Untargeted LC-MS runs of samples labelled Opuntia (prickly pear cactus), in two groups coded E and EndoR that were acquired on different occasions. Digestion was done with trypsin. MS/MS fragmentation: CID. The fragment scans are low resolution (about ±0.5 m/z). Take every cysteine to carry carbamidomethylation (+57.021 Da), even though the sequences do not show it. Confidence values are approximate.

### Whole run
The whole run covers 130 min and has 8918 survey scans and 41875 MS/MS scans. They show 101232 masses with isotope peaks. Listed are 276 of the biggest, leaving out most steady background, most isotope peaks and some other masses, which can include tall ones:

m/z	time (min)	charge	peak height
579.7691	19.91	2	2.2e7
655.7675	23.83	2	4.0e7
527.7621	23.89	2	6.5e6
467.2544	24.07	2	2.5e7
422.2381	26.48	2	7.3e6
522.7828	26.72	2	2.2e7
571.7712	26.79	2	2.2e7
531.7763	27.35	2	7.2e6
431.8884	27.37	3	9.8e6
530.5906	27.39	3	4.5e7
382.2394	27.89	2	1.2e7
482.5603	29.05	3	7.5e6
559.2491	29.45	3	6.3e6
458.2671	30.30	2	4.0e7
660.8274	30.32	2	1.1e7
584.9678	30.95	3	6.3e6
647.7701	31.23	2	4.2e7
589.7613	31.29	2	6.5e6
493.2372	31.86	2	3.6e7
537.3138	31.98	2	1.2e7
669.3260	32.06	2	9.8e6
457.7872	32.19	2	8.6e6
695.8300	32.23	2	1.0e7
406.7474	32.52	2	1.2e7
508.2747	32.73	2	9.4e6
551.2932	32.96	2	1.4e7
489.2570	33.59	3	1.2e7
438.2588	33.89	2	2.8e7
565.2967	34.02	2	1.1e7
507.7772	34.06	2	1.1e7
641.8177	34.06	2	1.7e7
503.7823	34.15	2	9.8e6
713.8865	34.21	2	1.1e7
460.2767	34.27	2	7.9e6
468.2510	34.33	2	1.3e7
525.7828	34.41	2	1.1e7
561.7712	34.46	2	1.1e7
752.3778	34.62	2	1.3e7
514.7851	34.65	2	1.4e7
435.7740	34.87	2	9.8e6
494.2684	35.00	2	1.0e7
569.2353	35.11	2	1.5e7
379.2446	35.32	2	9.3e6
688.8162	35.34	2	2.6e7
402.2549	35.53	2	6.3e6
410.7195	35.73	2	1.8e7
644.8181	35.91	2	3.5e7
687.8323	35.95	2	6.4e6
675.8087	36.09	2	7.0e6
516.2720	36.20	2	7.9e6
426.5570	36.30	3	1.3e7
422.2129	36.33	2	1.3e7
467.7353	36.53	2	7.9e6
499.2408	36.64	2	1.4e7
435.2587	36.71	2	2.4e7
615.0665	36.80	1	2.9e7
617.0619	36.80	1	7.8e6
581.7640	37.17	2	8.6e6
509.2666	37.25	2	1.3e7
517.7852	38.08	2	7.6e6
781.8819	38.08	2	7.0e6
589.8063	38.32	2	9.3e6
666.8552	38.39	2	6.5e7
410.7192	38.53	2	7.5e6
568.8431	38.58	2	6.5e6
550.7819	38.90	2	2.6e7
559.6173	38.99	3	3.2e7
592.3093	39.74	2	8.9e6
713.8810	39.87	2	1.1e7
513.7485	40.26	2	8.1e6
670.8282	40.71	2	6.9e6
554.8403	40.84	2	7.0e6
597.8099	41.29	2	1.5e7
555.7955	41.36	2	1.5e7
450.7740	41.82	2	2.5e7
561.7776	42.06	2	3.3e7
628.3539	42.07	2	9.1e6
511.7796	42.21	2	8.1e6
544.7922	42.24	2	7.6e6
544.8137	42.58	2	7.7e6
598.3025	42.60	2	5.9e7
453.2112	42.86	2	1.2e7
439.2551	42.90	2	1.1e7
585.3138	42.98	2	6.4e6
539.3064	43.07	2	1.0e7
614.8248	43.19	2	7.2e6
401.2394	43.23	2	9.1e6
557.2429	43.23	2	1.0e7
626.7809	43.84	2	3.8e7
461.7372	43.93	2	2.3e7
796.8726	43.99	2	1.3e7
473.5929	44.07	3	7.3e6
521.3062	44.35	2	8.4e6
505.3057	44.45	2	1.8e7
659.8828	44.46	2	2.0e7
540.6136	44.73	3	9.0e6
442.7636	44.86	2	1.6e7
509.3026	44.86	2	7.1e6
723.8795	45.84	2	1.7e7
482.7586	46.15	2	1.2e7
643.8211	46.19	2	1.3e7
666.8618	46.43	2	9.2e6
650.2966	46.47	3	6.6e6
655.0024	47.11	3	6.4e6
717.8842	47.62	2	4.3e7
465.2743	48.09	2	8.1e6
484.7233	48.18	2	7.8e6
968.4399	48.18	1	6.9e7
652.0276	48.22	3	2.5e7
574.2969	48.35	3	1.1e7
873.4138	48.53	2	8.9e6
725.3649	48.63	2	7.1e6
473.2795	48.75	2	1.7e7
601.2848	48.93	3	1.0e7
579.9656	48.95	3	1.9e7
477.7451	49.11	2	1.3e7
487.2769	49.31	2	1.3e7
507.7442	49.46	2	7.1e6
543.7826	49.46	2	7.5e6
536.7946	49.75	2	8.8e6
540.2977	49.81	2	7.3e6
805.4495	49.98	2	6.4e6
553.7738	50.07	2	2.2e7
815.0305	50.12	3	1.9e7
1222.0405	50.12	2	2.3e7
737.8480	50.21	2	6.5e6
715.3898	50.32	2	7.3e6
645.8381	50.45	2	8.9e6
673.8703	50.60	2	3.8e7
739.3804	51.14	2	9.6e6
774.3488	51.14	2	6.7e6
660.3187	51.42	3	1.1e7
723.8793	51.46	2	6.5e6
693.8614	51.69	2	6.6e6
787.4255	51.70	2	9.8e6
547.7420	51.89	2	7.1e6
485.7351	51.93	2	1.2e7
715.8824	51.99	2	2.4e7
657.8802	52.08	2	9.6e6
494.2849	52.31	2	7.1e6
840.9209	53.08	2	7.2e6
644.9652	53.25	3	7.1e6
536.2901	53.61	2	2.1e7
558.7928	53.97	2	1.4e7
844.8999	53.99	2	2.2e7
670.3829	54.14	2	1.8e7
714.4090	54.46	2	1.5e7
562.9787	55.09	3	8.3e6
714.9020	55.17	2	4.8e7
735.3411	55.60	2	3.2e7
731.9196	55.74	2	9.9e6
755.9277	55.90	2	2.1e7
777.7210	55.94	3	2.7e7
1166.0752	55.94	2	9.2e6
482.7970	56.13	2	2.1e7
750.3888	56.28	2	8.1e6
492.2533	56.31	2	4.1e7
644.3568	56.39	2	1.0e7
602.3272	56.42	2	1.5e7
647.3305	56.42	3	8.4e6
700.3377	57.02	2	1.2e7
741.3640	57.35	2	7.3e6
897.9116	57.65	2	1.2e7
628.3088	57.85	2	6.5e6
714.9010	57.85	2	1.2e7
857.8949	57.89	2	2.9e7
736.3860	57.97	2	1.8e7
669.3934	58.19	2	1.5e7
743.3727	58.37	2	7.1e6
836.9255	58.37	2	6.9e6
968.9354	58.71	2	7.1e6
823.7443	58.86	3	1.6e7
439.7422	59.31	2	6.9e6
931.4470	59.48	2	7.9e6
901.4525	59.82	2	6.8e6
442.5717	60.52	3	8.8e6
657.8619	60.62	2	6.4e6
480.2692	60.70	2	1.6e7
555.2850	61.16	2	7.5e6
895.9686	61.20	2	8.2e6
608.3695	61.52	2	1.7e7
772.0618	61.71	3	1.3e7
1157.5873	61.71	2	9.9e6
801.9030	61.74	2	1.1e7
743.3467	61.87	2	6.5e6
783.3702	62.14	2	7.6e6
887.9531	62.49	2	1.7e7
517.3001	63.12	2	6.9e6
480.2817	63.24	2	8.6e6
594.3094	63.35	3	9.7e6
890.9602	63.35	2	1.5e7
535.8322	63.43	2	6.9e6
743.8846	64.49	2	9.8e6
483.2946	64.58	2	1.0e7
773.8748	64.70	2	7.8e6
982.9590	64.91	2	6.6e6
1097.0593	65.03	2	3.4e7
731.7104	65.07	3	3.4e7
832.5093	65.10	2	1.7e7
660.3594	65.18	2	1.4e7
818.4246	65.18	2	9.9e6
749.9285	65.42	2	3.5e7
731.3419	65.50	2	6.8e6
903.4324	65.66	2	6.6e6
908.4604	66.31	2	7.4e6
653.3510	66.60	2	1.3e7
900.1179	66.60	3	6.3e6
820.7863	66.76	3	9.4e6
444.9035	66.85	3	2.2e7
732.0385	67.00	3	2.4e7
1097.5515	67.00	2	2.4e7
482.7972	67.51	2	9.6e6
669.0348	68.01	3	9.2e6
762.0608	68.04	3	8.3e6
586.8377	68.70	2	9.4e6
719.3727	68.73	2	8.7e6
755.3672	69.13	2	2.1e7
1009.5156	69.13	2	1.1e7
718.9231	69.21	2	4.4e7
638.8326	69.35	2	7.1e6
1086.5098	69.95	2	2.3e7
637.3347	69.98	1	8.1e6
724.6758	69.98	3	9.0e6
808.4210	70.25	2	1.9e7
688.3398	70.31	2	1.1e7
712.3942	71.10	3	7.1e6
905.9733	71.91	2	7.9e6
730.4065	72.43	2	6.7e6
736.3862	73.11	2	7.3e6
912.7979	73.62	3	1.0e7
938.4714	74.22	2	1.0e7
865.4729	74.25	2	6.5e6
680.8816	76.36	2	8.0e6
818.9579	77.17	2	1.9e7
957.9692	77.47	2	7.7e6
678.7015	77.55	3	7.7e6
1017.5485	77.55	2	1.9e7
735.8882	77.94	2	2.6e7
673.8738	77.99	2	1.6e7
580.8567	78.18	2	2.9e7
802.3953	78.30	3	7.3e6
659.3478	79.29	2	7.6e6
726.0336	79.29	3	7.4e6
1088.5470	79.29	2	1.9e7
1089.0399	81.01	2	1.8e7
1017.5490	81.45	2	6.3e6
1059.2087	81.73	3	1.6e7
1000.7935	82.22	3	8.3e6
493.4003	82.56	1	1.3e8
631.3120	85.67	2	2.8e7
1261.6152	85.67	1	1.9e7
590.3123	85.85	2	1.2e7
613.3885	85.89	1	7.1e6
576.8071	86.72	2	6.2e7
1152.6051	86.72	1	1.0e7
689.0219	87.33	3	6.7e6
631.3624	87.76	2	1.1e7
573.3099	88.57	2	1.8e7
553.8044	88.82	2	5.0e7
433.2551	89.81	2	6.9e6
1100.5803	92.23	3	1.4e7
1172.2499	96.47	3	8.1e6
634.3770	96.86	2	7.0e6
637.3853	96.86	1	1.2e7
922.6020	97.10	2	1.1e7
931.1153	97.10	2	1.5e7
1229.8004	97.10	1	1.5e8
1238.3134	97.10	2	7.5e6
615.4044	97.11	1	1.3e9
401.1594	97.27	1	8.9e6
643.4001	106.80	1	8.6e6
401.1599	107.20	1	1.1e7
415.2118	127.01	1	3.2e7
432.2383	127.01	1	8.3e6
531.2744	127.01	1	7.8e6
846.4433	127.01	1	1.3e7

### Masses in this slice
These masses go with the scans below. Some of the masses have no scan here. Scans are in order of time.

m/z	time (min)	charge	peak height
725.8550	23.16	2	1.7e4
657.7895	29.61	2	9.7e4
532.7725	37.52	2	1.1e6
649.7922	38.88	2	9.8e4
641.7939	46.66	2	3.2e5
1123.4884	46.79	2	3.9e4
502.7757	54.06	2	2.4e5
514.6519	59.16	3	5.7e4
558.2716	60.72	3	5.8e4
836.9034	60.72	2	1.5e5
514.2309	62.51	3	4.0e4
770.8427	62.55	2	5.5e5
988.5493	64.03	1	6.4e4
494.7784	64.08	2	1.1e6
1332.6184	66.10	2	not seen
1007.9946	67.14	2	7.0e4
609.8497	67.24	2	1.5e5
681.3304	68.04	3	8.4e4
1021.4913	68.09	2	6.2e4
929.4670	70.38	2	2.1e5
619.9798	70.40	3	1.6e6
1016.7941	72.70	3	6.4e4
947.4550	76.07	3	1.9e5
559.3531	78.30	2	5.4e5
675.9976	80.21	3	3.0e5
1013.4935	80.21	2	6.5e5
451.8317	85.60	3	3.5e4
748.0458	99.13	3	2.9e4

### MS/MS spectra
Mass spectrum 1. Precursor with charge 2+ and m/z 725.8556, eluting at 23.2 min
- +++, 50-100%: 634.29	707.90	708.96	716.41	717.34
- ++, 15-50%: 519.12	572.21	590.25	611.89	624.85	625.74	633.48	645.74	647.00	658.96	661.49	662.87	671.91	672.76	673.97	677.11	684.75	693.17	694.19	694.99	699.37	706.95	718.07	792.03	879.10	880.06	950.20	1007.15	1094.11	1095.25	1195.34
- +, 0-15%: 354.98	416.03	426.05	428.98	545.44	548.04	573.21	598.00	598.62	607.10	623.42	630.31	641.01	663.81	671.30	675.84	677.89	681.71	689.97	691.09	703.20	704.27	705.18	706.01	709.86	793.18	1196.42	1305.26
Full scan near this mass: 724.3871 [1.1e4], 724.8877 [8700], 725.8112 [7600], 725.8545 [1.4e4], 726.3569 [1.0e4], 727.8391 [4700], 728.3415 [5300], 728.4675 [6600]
Likeliest peptide: AIATSQSDSASDVAK
Estimated probability: 0.99
Ion assignments: 519.12 = y5 | 590.25 = y6 | 677.11 = y7 | 792.03 = y8 | 879.10 = y9 | 1007.15 = y10 | 1094.11 = y11 | 1195.34 = y12 | 633.48 = y13++ | 572.21 = b6 | 426.05 = b5-H2O | 416.03 = a5 | 716.41 = precursor-H2O++ | 793.18 = y8 iso1 | 880.06 = y9 iso1 | 1196.42 = y12 iso1

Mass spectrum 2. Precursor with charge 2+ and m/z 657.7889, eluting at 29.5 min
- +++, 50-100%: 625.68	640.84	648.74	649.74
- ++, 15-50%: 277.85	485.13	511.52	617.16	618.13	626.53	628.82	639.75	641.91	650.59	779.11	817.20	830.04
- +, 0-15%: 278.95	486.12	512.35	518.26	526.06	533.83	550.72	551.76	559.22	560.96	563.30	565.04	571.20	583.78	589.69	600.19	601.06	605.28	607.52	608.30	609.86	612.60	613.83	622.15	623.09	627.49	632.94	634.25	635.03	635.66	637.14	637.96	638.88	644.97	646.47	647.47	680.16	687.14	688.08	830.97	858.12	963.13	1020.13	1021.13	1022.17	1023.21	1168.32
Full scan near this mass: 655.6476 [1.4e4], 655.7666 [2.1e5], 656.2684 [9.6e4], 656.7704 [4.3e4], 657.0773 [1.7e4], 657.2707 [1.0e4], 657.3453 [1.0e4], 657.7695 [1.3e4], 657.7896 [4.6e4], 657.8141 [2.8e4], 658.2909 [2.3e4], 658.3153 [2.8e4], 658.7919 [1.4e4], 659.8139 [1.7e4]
Likeliest peptide: M(ox)FGM(ox)ESDPAAVK
Estimated probability: 0.98
Ion assignments: 485.13 = y5 | 600.19 = y6 | 687.14 = y7 | 963.13 = y9 | 1020.13 = y10 | 830.04 = b7 | 1168.32 = b11 | 648.74 = precursor-H2O++ | 486.12 = y5 iso1 | 601.06 = y6 iso1 | 830.97 = b7 iso1 | 1021.13 = y10 iso1

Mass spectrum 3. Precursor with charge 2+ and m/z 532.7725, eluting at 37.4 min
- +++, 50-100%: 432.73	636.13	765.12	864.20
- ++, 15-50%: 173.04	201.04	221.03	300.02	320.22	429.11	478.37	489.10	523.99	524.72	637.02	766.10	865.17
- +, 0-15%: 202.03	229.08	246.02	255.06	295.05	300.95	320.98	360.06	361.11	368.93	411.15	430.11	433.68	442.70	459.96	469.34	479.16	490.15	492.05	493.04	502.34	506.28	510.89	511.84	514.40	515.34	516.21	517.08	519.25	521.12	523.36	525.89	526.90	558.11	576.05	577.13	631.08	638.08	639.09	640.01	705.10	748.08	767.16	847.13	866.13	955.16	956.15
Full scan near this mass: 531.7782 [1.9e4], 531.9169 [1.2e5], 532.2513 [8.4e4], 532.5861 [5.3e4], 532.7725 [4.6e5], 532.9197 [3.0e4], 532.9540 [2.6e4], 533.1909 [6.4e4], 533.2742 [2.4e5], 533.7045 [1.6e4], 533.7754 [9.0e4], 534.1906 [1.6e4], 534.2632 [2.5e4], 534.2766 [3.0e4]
Likeliest peptide: SLVEFENAR
Estimated probability: 0.50
Other contenders: SIVEFENAR, 0.50
Mass alone cannot separate the I and L versions.
Ion assignments for the leading candidate: 246.02 = y2 | 360.06 = y3 | 489.10 = y4 | 636.13 = y5 | 765.12 = y6 | 864.20 = y7 | 432.73 = y7++ | 201.04 = b2 | 300.02 = b3 | 429.11 = b4 | 229.08 = y2-NH3 | 411.15 = b4-H2O | 558.11 = b5-H2O | 173.04 = a2 | 361.11 = y3 iso1 | 430.11 = b4 iso1 | 490.15 = y4 iso1 | 637.02 = y5 iso1 | 766.10 = y6 iso1 | 865.17 = y7 iso1

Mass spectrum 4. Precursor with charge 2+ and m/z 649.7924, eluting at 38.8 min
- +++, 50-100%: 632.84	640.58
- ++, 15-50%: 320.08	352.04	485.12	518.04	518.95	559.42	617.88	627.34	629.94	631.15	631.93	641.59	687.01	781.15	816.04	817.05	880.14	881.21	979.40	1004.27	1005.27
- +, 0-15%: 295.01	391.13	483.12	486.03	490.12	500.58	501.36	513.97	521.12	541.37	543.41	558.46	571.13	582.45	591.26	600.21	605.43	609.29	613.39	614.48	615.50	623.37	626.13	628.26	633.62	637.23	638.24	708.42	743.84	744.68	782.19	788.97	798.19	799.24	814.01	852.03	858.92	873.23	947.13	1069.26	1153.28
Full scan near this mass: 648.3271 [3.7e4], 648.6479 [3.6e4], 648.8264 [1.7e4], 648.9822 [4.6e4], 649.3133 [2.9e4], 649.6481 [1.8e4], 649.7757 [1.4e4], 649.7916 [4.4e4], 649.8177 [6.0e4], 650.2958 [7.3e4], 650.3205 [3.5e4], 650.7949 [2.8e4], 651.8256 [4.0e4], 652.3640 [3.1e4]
Against scan 2, this peptide measures about 15.99 Da lighter. The peaks in common include scan 2's y5, y6 and y7. Shifted by that mass: that scan's b7 to 814.01, y9 to 947.13, y10 to 1004.27.
Likeliest peptide: M(ox)FGMESDPAAVK
Estimated probability: 0.98
Ion assignments: 485.12 = y5 | 600.21 = y6 | 687.01 = y7 | 816.04 = y8 | 947.13 = y9 | 1004.27 = y10 | 295.01 = b2 | 352.04 = b3 | 483.12 = b4 | 814.01 = b7 | 798.19 = y8-H2O | 799.24 = y8-NH3 | 640.58 = precursor-H2O++ | 486.03 = y5 iso1 | 817.05 = y8 iso1 | 1005.27 = y10 iso1

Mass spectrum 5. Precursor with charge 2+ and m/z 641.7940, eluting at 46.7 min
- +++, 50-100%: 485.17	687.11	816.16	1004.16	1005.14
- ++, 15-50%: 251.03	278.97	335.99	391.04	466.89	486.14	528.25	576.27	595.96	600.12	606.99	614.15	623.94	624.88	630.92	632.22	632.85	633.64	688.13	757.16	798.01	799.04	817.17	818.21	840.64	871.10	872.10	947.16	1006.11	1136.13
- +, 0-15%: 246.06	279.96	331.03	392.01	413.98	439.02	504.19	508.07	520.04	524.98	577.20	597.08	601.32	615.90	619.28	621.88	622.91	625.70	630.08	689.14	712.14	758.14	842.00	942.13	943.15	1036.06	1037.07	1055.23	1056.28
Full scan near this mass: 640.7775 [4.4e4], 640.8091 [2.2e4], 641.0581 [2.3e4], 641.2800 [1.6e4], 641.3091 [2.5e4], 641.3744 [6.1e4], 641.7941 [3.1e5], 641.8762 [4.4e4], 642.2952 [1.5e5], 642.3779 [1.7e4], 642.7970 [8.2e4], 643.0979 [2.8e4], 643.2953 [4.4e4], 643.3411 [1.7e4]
Against scan 4, this peptide measures about 16.00 Da lighter. The peaks in common include that scan's y5, y6, y7, y8, y9 and y10. Moved by the same mass: that scan's b2 to 278.97, b3 to 335.99, b4 to 466.89, b7 to 798.01.
Likeliest peptide: MFGMESDPAAVK
Estimated probability: 0.99
Ion assignments: 246.06 = y2 | 485.17 = y5 | 600.12 = y6 | 687.11 = y7 | 816.16 = y8 | 947.16 = y9 | 1004.16 = y10 | 576.27 = y11++ | 278.97 = b2 | 335.99 = b3 | 466.89 = b4 | 595.96 = b5 | 798.01 = b7 | 1037.07 = b10 | 1136.13 = b11 | 251.03 = a2 | 439.02 = a4 | 632.85 = precursor-H2O++ | 486.14 = y5 iso1 | 688.13 = y7 iso1 | 799.04 = b7 iso1 | 817.17 = y8 iso1 | 1005.14 = y10 iso1

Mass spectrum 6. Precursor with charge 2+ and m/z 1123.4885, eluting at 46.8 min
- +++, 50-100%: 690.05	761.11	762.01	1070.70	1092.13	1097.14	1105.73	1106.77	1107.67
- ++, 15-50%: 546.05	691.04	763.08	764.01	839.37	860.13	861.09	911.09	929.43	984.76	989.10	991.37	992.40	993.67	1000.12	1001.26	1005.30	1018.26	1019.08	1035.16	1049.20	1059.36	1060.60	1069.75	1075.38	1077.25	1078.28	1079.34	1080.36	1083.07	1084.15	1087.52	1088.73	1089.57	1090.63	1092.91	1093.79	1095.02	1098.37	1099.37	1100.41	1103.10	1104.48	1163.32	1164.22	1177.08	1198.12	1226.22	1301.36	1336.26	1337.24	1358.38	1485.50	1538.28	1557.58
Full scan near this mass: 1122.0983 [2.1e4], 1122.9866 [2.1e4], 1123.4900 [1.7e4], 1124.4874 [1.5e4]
Likeliest peptide: YVLENQYGDDGMVAGSCPNR selected as M+1
Estimated probability: 0.50
Other contenders: YVLEN(deam)QYGDDGMVAGSCPNR, 0.20; anything else, 0.30
The 1 Da shift has two readings: isotope or deamidation.
Ion assignments for the leading candidate: 546.05 = y4 | 690.05 = y6 | 761.11 = y7 | 860.13 = y8 | 991.37 = y9 | 1163.32 = y11 | 861.09 = y8 iso1 | 1164.22 = y11 iso1

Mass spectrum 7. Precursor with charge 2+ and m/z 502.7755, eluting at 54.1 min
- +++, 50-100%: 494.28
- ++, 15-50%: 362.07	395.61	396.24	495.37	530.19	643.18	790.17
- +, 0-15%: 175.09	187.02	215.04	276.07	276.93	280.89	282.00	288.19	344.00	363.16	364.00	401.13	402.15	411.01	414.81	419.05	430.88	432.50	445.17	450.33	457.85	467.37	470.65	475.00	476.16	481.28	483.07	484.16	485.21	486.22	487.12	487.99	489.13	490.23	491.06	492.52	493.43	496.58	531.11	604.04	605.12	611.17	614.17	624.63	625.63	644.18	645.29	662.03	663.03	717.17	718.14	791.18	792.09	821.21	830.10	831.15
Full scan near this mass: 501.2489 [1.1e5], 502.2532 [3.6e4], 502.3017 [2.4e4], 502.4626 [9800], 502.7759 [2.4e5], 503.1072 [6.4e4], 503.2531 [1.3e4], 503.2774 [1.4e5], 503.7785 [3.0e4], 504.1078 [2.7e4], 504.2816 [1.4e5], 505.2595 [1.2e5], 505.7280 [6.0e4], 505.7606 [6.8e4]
Likeliest peptide: DVM(ox)IELLR
Estimated probability: 0.99
Ion assignments: 175.09 = y1 | 288.19 = y2 | 401.13 = y3 | 530.19 = y4 | 643.18 = y5 | 790.17 = y6 | 395.61 = y6++ | 215.04 = b2 | 362.07 = b3 | 475.00 = b4 | 604.04 = b5 | 717.17 = b6 | 344.00 = b3-H2O | 187.02 = a2 | 493.43 = precursor-H2O++ | 363.16 = b3 iso1 | 476.16 = b4 iso1 | 531.11 = y4 iso1 | 644.18 = y5 iso1 | 791.18 = y6 iso1

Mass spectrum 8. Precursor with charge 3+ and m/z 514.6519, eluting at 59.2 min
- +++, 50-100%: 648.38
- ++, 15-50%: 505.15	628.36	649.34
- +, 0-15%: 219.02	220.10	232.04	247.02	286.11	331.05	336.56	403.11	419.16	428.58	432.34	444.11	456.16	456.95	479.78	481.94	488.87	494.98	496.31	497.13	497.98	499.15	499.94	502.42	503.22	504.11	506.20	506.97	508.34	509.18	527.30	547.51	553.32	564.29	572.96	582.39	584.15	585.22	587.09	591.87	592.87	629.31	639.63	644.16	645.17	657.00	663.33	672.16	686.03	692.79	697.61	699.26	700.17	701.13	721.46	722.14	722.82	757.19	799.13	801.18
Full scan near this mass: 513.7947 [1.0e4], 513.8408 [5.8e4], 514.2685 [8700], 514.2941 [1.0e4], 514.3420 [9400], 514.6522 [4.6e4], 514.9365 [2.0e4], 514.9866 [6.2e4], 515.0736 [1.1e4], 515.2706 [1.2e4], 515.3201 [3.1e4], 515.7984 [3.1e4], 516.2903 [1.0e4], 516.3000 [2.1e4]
Likeliest peptide: no confident match

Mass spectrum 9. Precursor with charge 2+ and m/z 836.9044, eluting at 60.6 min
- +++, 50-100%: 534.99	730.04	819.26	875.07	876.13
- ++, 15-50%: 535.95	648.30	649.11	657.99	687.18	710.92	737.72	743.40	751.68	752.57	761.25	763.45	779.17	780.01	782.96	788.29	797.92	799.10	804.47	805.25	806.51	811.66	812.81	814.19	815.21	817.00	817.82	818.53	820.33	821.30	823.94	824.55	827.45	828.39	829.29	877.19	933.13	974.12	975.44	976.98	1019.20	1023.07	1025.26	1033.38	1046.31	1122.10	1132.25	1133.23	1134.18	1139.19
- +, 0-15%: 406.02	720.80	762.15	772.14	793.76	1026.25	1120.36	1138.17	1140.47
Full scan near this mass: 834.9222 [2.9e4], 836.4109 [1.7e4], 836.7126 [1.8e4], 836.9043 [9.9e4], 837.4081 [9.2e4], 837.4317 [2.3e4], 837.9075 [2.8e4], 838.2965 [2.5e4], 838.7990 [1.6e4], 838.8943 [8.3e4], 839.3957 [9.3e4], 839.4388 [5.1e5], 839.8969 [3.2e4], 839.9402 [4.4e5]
Likeliest peptide: VDYYGTVNLIEACR
Estimated probability: 0.99
Ion assignments: 406.02 = y3 | 534.99 = y4 | 761.25 = y6 | 875.07 = y7 | 974.12 = y8 | 1132.25 = y10 | 730.04 = y12++ | 797.92 = b7 | 1025.26 = b9 | 1138.17 = b10 | 1120.36 = b10-H2O | 648.30 = y11++ or y5 | 535.95 = y4 iso1 | 1026.25 = b9 iso1 | 1133.23 = y10 iso1

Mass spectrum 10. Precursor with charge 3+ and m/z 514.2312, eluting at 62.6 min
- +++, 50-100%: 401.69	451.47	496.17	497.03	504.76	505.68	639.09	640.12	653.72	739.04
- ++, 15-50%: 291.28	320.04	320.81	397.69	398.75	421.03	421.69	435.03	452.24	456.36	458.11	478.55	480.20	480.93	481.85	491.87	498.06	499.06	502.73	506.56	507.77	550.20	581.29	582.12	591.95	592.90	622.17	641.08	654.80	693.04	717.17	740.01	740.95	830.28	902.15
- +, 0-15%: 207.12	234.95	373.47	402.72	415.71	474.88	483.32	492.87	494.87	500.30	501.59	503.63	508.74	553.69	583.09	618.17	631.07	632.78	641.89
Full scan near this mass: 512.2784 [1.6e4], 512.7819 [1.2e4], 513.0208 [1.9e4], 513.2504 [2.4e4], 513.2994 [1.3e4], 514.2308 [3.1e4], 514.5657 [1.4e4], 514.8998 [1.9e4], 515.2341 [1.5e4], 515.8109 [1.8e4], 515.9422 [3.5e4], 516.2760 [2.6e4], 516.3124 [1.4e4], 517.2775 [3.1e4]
Likeliest peptide: AYLEDFYGFCQK
Estimated probability: 0.99
Ion assignments: 435.03 = y3 | 582.12 = y4 | 639.09 = y5 | 401.69 = y6++ | 653.72 = y10++ | 234.95 = b2 | 739.04 = b6 | 902.15 = b7 | 451.47 = b7++ | 480.20 = b8++ | 553.69 = b9++ | 320.04 = a3 | 583.09 = y4 iso1 | 640.12 = y5 iso1 | 740.01 = b6 iso1

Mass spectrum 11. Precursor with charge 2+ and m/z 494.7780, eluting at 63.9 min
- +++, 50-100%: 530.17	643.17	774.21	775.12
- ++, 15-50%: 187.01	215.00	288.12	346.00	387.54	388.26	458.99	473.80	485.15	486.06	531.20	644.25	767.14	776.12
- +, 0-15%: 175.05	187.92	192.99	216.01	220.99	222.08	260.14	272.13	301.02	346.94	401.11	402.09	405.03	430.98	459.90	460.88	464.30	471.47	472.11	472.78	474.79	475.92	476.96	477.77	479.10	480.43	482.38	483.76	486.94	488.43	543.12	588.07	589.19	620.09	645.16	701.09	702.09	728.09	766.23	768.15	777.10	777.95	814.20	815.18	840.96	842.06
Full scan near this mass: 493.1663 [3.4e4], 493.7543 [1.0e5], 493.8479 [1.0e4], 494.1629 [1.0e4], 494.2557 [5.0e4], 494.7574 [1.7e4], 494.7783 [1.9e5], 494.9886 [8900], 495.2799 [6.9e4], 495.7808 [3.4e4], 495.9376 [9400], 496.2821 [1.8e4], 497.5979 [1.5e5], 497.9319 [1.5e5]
Relative to scan 7, this peptide measures about 16.00 Da lighter. Recurring here: that scan's b2, y1, y2, y3, y4 and y5. Moved by the same mass: scan 7's b3 to 346.00, b4 to 458.99, b5 to 588.07, b6 to 701.09, y6 to 774.21.
Likeliest peptide: DVMIELLR
Estimated probability: 0.98
Ion assignments: 175.05 = y1 | 288.12 = y2 | 401.11 = y3 | 530.17 = y4 | 643.17 = y5 | 774.21 = y6 | 387.54 = y6++ | 215.00 = b2 | 346.00 = b3 | 458.99 = b4 | 588.07 = b5 | 701.09 = b6 | 814.20 = b7 | 187.01 = a2 | 402.09 = y3 iso1 | 459.90 = b4 iso1 | 531.20 = y4 iso1 | 589.19 = b5 iso1 | 644.25 = y5 iso1 | 702.09 = b6 iso1 | 775.12 = y6 iso1 | 815.18 = b7 iso1

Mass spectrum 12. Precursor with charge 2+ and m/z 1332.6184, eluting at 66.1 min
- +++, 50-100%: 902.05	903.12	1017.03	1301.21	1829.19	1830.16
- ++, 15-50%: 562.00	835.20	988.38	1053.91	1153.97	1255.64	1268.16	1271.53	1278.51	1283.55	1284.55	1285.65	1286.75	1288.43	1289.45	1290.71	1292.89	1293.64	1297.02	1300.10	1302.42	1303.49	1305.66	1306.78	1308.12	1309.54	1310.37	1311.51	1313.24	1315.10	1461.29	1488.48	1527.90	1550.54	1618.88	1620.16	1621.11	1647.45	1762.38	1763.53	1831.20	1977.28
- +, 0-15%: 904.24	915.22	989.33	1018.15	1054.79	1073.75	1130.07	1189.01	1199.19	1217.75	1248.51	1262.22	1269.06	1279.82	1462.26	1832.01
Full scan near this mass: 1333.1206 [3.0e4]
Likeliest peptide: SSLAISEFPIGTCGNIDPENPSCAK
Estimated probability: 0.99
Ion assignments: 562.00 = y5 | 902.05 = y8 | 1017.03 = y9 | 1130.07 = y10 | 1301.21 = y12 | 1461.29 = y13 | 1189.01 = y22++ | 835.20 = b8 | 1647.45 = b16 | 1762.38 = b17 | 903.12 = y8 iso1 | 1018.15 = y9 iso1 | 1462.26 = y13 iso1

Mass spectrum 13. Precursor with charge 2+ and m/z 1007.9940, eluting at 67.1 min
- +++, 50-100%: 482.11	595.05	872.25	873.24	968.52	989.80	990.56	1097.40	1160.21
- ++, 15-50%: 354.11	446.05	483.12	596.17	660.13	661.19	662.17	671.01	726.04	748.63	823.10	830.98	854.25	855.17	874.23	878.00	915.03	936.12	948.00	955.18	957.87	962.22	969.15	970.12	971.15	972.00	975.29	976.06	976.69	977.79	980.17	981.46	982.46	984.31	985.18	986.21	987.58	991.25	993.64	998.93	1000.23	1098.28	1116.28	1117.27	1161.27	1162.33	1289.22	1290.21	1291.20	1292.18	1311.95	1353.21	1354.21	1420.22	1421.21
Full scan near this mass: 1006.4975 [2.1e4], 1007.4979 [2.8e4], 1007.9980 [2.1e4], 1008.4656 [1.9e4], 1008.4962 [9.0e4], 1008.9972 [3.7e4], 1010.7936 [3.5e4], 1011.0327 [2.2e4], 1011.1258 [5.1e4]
Likeliest peptide: (pyro)-QIEQLMECKPLSEAEVK
Estimated probability: 0.99
Ion assignments: 446.05 = y4 | 872.25 = y8 | 1000.23 = y9 | 1160.21 = y10 | 1289.22 = y11 | 1420.22 = y12 | 354.11 = b3 | 482.11 = b4 | 595.05 = b5 | 726.04 = b6 | 855.17 = b7 | 854.25 = y8-H2O | 998.93 = precursor-H2O++ | 483.12 = b4 iso1 | 596.17 = b5 iso1 | 873.24 = y8 iso1 | 1161.27 = y10 iso1 | 1290.21 = y11 iso1 | 1421.21 = y12 iso1

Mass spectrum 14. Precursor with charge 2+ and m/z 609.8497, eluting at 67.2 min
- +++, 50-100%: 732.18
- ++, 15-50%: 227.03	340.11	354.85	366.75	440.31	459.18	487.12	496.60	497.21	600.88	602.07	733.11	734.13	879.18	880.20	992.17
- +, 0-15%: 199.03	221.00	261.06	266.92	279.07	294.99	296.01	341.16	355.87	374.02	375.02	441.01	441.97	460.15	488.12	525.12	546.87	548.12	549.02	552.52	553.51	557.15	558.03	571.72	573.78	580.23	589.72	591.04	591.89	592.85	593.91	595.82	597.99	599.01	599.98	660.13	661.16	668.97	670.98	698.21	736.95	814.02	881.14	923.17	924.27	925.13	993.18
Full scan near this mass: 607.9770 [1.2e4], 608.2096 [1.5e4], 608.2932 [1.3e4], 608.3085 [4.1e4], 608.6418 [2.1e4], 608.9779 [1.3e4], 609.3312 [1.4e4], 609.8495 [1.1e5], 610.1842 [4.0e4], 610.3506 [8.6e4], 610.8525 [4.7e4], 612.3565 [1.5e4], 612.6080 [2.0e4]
Likeliest peptide: LLLFPIM(ox)EAR
Estimated probability: 0.95
Ion assignments: 375.02 = y3 | 732.18 = y6 | 366.75 = y6++ | 879.18 = y7 | 440.31 = y7++ | 496.60 = y8++ | 227.03 = b2 | 340.11 = b3 | 487.12 = b4 | 199.03 = a2 | 459.18 = a4 | 600.88 = precursor-H2O++ | 488.12 = b4 iso1 | 733.11 = y6 iso1 | 880.20 = y7 iso1

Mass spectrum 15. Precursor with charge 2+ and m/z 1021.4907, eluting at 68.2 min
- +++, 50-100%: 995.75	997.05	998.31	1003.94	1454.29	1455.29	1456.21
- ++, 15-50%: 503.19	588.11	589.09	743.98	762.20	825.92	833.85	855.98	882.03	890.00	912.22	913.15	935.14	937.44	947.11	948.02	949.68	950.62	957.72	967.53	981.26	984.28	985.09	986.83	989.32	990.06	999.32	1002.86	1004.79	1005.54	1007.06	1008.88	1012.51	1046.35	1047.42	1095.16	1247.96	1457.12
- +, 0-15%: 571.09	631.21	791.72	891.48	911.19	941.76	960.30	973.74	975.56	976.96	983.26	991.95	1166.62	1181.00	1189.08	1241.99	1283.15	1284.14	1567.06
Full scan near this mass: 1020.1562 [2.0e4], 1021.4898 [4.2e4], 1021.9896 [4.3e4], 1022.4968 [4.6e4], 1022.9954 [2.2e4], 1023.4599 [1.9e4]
Likeliest peptide: AFLQQPDFVSM(ox)MQDIQK
Estimated probability: 0.90
Other contenders: AFLQQPDFVSMM(ox)QDIQK, 0.10
Same sequence; the site is what is uncertain.
Ion assignments for the leading candidate: 503.19 = y4 | 631.21 = y5 | 762.20 = y6 | 1095.16 = y9 | 1454.29 = y12 | 791.72 = y13++ | 855.98 = y14++ | 912.22 = y15++ | 588.11 = b5 | 947.11 = b8 | 1046.35 = b9 | 571.09 = b5-NH3 | 1012.51 = precursor-H2O++ | 948.02 = b8 iso1 | 1047.42 = b9 iso1 | 1455.29 = y12 iso1

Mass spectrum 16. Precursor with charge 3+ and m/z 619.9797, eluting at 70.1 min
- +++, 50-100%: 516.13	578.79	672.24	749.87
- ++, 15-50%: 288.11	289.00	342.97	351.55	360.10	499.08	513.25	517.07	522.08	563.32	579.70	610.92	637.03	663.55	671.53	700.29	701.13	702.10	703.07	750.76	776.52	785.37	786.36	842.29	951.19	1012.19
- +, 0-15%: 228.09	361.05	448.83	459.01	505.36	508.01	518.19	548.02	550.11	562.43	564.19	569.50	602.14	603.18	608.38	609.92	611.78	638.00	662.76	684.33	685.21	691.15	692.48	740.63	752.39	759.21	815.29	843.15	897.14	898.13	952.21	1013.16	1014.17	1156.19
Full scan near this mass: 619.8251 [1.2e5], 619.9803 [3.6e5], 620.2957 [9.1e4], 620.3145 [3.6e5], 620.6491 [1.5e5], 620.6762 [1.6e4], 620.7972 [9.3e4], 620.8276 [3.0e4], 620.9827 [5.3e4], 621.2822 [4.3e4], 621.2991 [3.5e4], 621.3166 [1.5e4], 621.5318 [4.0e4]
Likeliest peptide: HETANIETFLWGVANR
Estimated probability: 0.99
Ion assignments: 289.00 = y2 | 360.10 = y3 | 459.01 = y4 | 516.13 = y5 | 702.10 = y6 | 351.55 = y6++ | 815.29 = y7 | 448.83 = b8++ | 522.08 = b9++ | 578.79 = b10++ | 672.24 = b11++ | 700.29 = b12++ | 749.87 = b13++ | 785.37 = b14++ | 842.29 = b15++ | 499.08 = y5-NH3 | 684.33 = y6-H2O | 685.21 = y6-NH3 | 513.25 = b9-H2O++ | 662.76 = b11-H2O++ | 691.15 = b12-H2O++ | 517.07 = y5 iso1

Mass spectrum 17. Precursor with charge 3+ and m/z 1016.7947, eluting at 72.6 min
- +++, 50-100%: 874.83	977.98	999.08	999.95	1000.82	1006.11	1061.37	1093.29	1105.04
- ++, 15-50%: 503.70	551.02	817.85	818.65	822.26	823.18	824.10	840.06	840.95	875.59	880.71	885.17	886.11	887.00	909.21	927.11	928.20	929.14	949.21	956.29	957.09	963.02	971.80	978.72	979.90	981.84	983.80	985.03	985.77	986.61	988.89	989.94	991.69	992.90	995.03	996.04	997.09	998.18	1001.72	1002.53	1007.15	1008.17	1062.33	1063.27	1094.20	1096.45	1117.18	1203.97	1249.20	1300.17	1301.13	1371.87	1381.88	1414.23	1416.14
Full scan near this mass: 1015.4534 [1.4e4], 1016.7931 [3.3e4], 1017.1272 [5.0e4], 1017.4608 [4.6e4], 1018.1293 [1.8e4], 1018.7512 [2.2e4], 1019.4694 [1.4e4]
Likeliest peptide: YGANVDGYSPIYNPEEWSPSGDVYVGGR
Estimated probability: 0.90
Ion assignments: 551.02 = y5 | 822.26 = y8 | 909.21 = y9 | 1006.11 = y10 | 503.70 = y10++ | 1093.29 = y11 | 817.85 = y15++ | 874.83 = y16++ | 956.29 = y17++ | 1061.37 = y19++ | 1105.04 = y20++ | 840.06 = b8 | 927.11 = b9 | 885.17 = b16++ | 978.72 = b17++ | 1249.20 = b23++ | 823.18 = b8-NH3 | 840.95 = b8 iso1 | 1007.15 = y10 iso1 | 1094.20 = y11 iso1

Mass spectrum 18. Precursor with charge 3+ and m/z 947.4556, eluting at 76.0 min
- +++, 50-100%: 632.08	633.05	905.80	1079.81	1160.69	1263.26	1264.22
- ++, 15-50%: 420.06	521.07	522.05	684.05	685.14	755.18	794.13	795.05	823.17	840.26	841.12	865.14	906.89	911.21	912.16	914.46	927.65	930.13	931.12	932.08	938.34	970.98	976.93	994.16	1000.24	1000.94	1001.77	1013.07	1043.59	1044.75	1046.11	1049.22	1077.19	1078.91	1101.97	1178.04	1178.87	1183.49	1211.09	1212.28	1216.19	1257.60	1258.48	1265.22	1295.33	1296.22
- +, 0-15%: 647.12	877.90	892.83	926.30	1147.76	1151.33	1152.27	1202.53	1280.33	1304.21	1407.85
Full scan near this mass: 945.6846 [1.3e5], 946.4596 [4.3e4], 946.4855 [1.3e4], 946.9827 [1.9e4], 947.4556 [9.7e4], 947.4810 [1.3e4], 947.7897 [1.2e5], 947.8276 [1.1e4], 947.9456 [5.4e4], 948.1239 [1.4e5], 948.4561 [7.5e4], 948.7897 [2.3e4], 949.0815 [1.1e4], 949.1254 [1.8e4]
Likeliest peptide: PLIMALSNPTLQSECTAEEAYTWSK
Estimated probability: 0.90
Ion assignments: 420.06 = y3 | 521.07 = y4 | 755.18 = y6 | 1013.07 = y8 | 1000.94 = y17++ | 840.26 = b8 | 914.46 = b17++ | 1043.59 = b19++ | 1078.91 = b20++ | 1160.69 = b21++ | 1211.09 = b22++ | 1304.21 = b23++ | 684.05 = y5 or b13++ | 1151.33 = b11 or b21-H2O++ | 522.05 = y4 iso1

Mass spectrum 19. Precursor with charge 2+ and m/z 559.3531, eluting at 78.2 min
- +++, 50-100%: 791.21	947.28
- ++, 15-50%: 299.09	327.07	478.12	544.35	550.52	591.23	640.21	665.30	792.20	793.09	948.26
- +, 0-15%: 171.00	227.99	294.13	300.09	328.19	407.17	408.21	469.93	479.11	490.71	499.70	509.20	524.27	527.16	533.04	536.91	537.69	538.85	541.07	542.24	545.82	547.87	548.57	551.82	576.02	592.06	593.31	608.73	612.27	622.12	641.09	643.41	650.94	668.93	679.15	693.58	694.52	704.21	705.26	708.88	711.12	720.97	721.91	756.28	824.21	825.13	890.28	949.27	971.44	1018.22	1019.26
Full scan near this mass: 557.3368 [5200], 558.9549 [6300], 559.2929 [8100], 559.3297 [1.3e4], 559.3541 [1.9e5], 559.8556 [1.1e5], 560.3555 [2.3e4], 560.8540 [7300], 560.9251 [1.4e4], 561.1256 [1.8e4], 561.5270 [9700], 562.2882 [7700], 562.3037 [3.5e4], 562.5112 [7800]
Likeliest peptide: VAGVSLLALFK
Estimated probability: 0.99
Ion assignments: 294.13 = y2 | 407.17 = y3 | 478.12 = y4 | 591.23 = y5 | 704.21 = y6 | 791.21 = y7 | 947.28 = y9 | 171.00 = b2 | 227.99 = b3 | 327.07 = b4 | 527.16 = b6 | 640.21 = b7 | 971.44 = b10 | 509.20 = b6-H2O | 299.09 = a4 | 612.27 = a7 | 550.52 = precursor-H2O++ | 408.21 = y3 iso1 | 479.11 = y4 iso1 | 592.06 = y5 iso1 | 705.26 = y6 iso1 | 792.20 = y7 iso1 | 948.26 = y9 iso1

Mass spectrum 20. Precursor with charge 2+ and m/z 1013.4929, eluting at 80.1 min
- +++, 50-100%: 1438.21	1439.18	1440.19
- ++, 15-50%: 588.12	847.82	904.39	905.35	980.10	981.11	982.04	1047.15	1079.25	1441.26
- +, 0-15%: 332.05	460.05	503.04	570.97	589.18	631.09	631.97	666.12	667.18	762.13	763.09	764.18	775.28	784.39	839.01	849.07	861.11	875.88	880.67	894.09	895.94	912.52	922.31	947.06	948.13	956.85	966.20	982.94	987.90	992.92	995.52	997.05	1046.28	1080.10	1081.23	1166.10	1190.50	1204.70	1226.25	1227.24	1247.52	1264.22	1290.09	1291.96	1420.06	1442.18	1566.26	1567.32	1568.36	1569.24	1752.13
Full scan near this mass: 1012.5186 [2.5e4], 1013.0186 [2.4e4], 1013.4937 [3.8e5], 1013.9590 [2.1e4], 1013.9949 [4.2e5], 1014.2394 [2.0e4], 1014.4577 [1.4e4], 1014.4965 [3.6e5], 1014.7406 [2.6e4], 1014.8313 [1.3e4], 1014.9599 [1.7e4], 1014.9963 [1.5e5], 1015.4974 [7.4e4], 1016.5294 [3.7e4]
Relative to scan 15, the neutral mass is about 16.00 Da lighter. The peaks in common include scan 15's b5, b9, y4, y5 and y6. Moved by the same mass, divided by the ion's charge: scan 15's y9 to 1079.25, y12 to 1438.21, y14++ to 847.82, y15++ to 904.39.
Likeliest peptide: AFLQQPDFVSMMQDIQK
Estimated probability: 0.99
Ion assignments: 503.04 = y4 | 631.09 = y5 | 762.13 = y6 | 980.10 = y8 | 1079.25 = y9 | 1226.25 = y10 | 1438.21 = y12 | 847.82 = y14++ | 904.39 = y15++ | 332.05 = b3 | 460.05 = b4 | 588.12 = b5 | 1046.28 = b9 | 570.97 = b5-NH3 | 589.18 = b5 iso1 | 981.11 = y8 iso1 | 1080.10 = y9 iso1 | 1439.18 = y12 iso1

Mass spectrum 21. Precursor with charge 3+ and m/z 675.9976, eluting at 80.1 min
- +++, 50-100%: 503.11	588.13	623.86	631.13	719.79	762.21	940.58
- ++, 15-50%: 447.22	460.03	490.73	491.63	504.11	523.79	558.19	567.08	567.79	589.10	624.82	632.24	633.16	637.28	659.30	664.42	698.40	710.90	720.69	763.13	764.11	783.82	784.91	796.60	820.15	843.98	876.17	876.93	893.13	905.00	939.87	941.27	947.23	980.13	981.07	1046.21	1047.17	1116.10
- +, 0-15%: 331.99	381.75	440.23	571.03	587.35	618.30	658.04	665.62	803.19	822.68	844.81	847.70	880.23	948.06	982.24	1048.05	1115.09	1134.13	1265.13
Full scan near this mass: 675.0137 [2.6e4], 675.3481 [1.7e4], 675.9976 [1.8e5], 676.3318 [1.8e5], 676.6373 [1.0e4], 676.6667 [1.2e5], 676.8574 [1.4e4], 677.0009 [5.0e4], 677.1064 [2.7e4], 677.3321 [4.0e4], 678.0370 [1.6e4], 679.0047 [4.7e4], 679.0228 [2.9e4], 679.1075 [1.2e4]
Same neutral mass as scan 20, in a different charge state and at about the same time. Shared peaks include that scan's b3, b4, b5, y4, y5, y6 and y14++.
Likeliest peptide: AFLQQPDFVSMMQDIQK
Estimated probability: 0.99
Ion assignments: 503.11 = y4 | 631.13 = y5 | 762.21 = y6 | 381.75 = y6++ | 893.13 = y7 | 447.22 = y7++ | 490.73 = y8++ | 719.79 = y12++ | 783.82 = y13++ | 847.70 = y14++ | 331.99 = b3 | 460.03 = b4 | 588.13 = b5 | 947.23 = b8 | 523.79 = b9++ | 567.08 = b10++ | 698.40 = b12++ | 820.15 = b14++ | 940.58 = b16++ | 558.19 = b10-H2O++ | 623.86 = b11-H2O++ | 876.17 = b15++ or y7-NH3 | 504.11 = y4 iso1 | 589.10 = b5 iso1 | 763.13 = y6 iso1 | 948.06 = b8 iso1

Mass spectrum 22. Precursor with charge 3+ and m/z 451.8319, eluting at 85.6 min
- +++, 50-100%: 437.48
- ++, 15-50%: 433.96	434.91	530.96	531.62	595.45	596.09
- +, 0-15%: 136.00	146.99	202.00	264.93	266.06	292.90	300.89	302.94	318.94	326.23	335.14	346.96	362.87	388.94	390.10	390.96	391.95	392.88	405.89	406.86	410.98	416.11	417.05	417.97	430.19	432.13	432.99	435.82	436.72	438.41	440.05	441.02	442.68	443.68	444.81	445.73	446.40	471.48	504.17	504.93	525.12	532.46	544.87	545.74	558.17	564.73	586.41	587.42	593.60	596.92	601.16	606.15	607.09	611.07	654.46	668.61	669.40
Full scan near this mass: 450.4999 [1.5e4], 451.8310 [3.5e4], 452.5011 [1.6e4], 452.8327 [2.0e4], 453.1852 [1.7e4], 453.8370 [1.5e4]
Likeliest peptide: none found

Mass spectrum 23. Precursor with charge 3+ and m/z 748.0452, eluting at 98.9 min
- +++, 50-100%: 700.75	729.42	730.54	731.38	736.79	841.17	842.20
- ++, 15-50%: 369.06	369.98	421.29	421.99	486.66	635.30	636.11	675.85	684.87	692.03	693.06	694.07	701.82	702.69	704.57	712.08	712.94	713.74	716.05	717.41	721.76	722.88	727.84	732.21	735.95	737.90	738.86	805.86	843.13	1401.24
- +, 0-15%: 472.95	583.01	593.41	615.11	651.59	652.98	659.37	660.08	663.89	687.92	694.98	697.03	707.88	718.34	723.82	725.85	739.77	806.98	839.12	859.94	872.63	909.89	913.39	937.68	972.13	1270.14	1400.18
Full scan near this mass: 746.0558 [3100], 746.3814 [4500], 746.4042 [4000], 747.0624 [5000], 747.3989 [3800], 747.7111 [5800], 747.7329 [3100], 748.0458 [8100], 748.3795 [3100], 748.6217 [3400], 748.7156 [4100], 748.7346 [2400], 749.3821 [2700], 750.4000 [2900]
Likeliest peptide: AKLLEHFTAMKEMFM(ox)ATAR
Estimated probability: 0.45
Other contenders: ESPGGPWQFIGLMPLFDPPR selected as M+1, 0.15; AKLLEHFTAMKEM(ox)FMATAR, 0.05; anything else, 0.35
Ion assignments for the leading candidate: 712.08 = y6 | 700.75 = b12++ | 913.39 = b15++ | 712.94 = y6 iso1

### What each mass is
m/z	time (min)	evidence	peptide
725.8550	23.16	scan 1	AIATSQSDSASDVAK
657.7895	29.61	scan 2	M(ox)FGM(ox)ESDPAAVK
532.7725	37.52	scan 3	SLVEFENAR (I or L uncertain)
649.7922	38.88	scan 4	M(ox)FGMESDPAAVK
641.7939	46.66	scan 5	MFGMESDPAAVK
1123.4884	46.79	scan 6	YVLENQYGDDGMVAGSCPNR selected as M+1 (uncertain)
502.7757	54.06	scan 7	DVM(ox)IELLR
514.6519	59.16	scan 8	unknown
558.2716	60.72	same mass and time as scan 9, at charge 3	VDYYGTVNLIEACR
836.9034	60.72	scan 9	VDYYGTVNLIEACR
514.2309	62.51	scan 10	AYLEDFYGFCQK
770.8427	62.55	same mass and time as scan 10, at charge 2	AYLEDFYGFCQK
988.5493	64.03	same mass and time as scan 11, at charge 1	DVMIELLR
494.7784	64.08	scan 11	DVMIELLR
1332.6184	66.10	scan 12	SSLAISEFPIGTCGNIDPENPSCAK
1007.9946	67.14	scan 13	(pyro)-QIEQLMECKPLSEAEVK
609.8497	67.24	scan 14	LLLFPIM(ox)EAR
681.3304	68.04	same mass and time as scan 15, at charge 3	AFLQQPDFVSM(ox)MQDIQK (site uncertain)
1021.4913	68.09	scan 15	AFLQQPDFVSM(ox)MQDIQK (site uncertain)
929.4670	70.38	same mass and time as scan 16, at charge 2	HETANIETFLWGVANR
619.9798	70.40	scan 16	HETANIETFLWGVANR
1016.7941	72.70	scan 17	YGANVDGYSPIYNPEEWSPSGDVYVGGR
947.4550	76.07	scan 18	PLIMALSNPTLQSECTAEEAYTWSK
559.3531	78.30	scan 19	VAGVSLLALFK
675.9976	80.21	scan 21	AFLQQPDFVSMMQDIQK
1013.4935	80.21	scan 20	AFLQQPDFVSMMQDIQK
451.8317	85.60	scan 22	unknown
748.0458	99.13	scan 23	AKLLEHFTAMKEMFM(ox)ATAR (only a guess)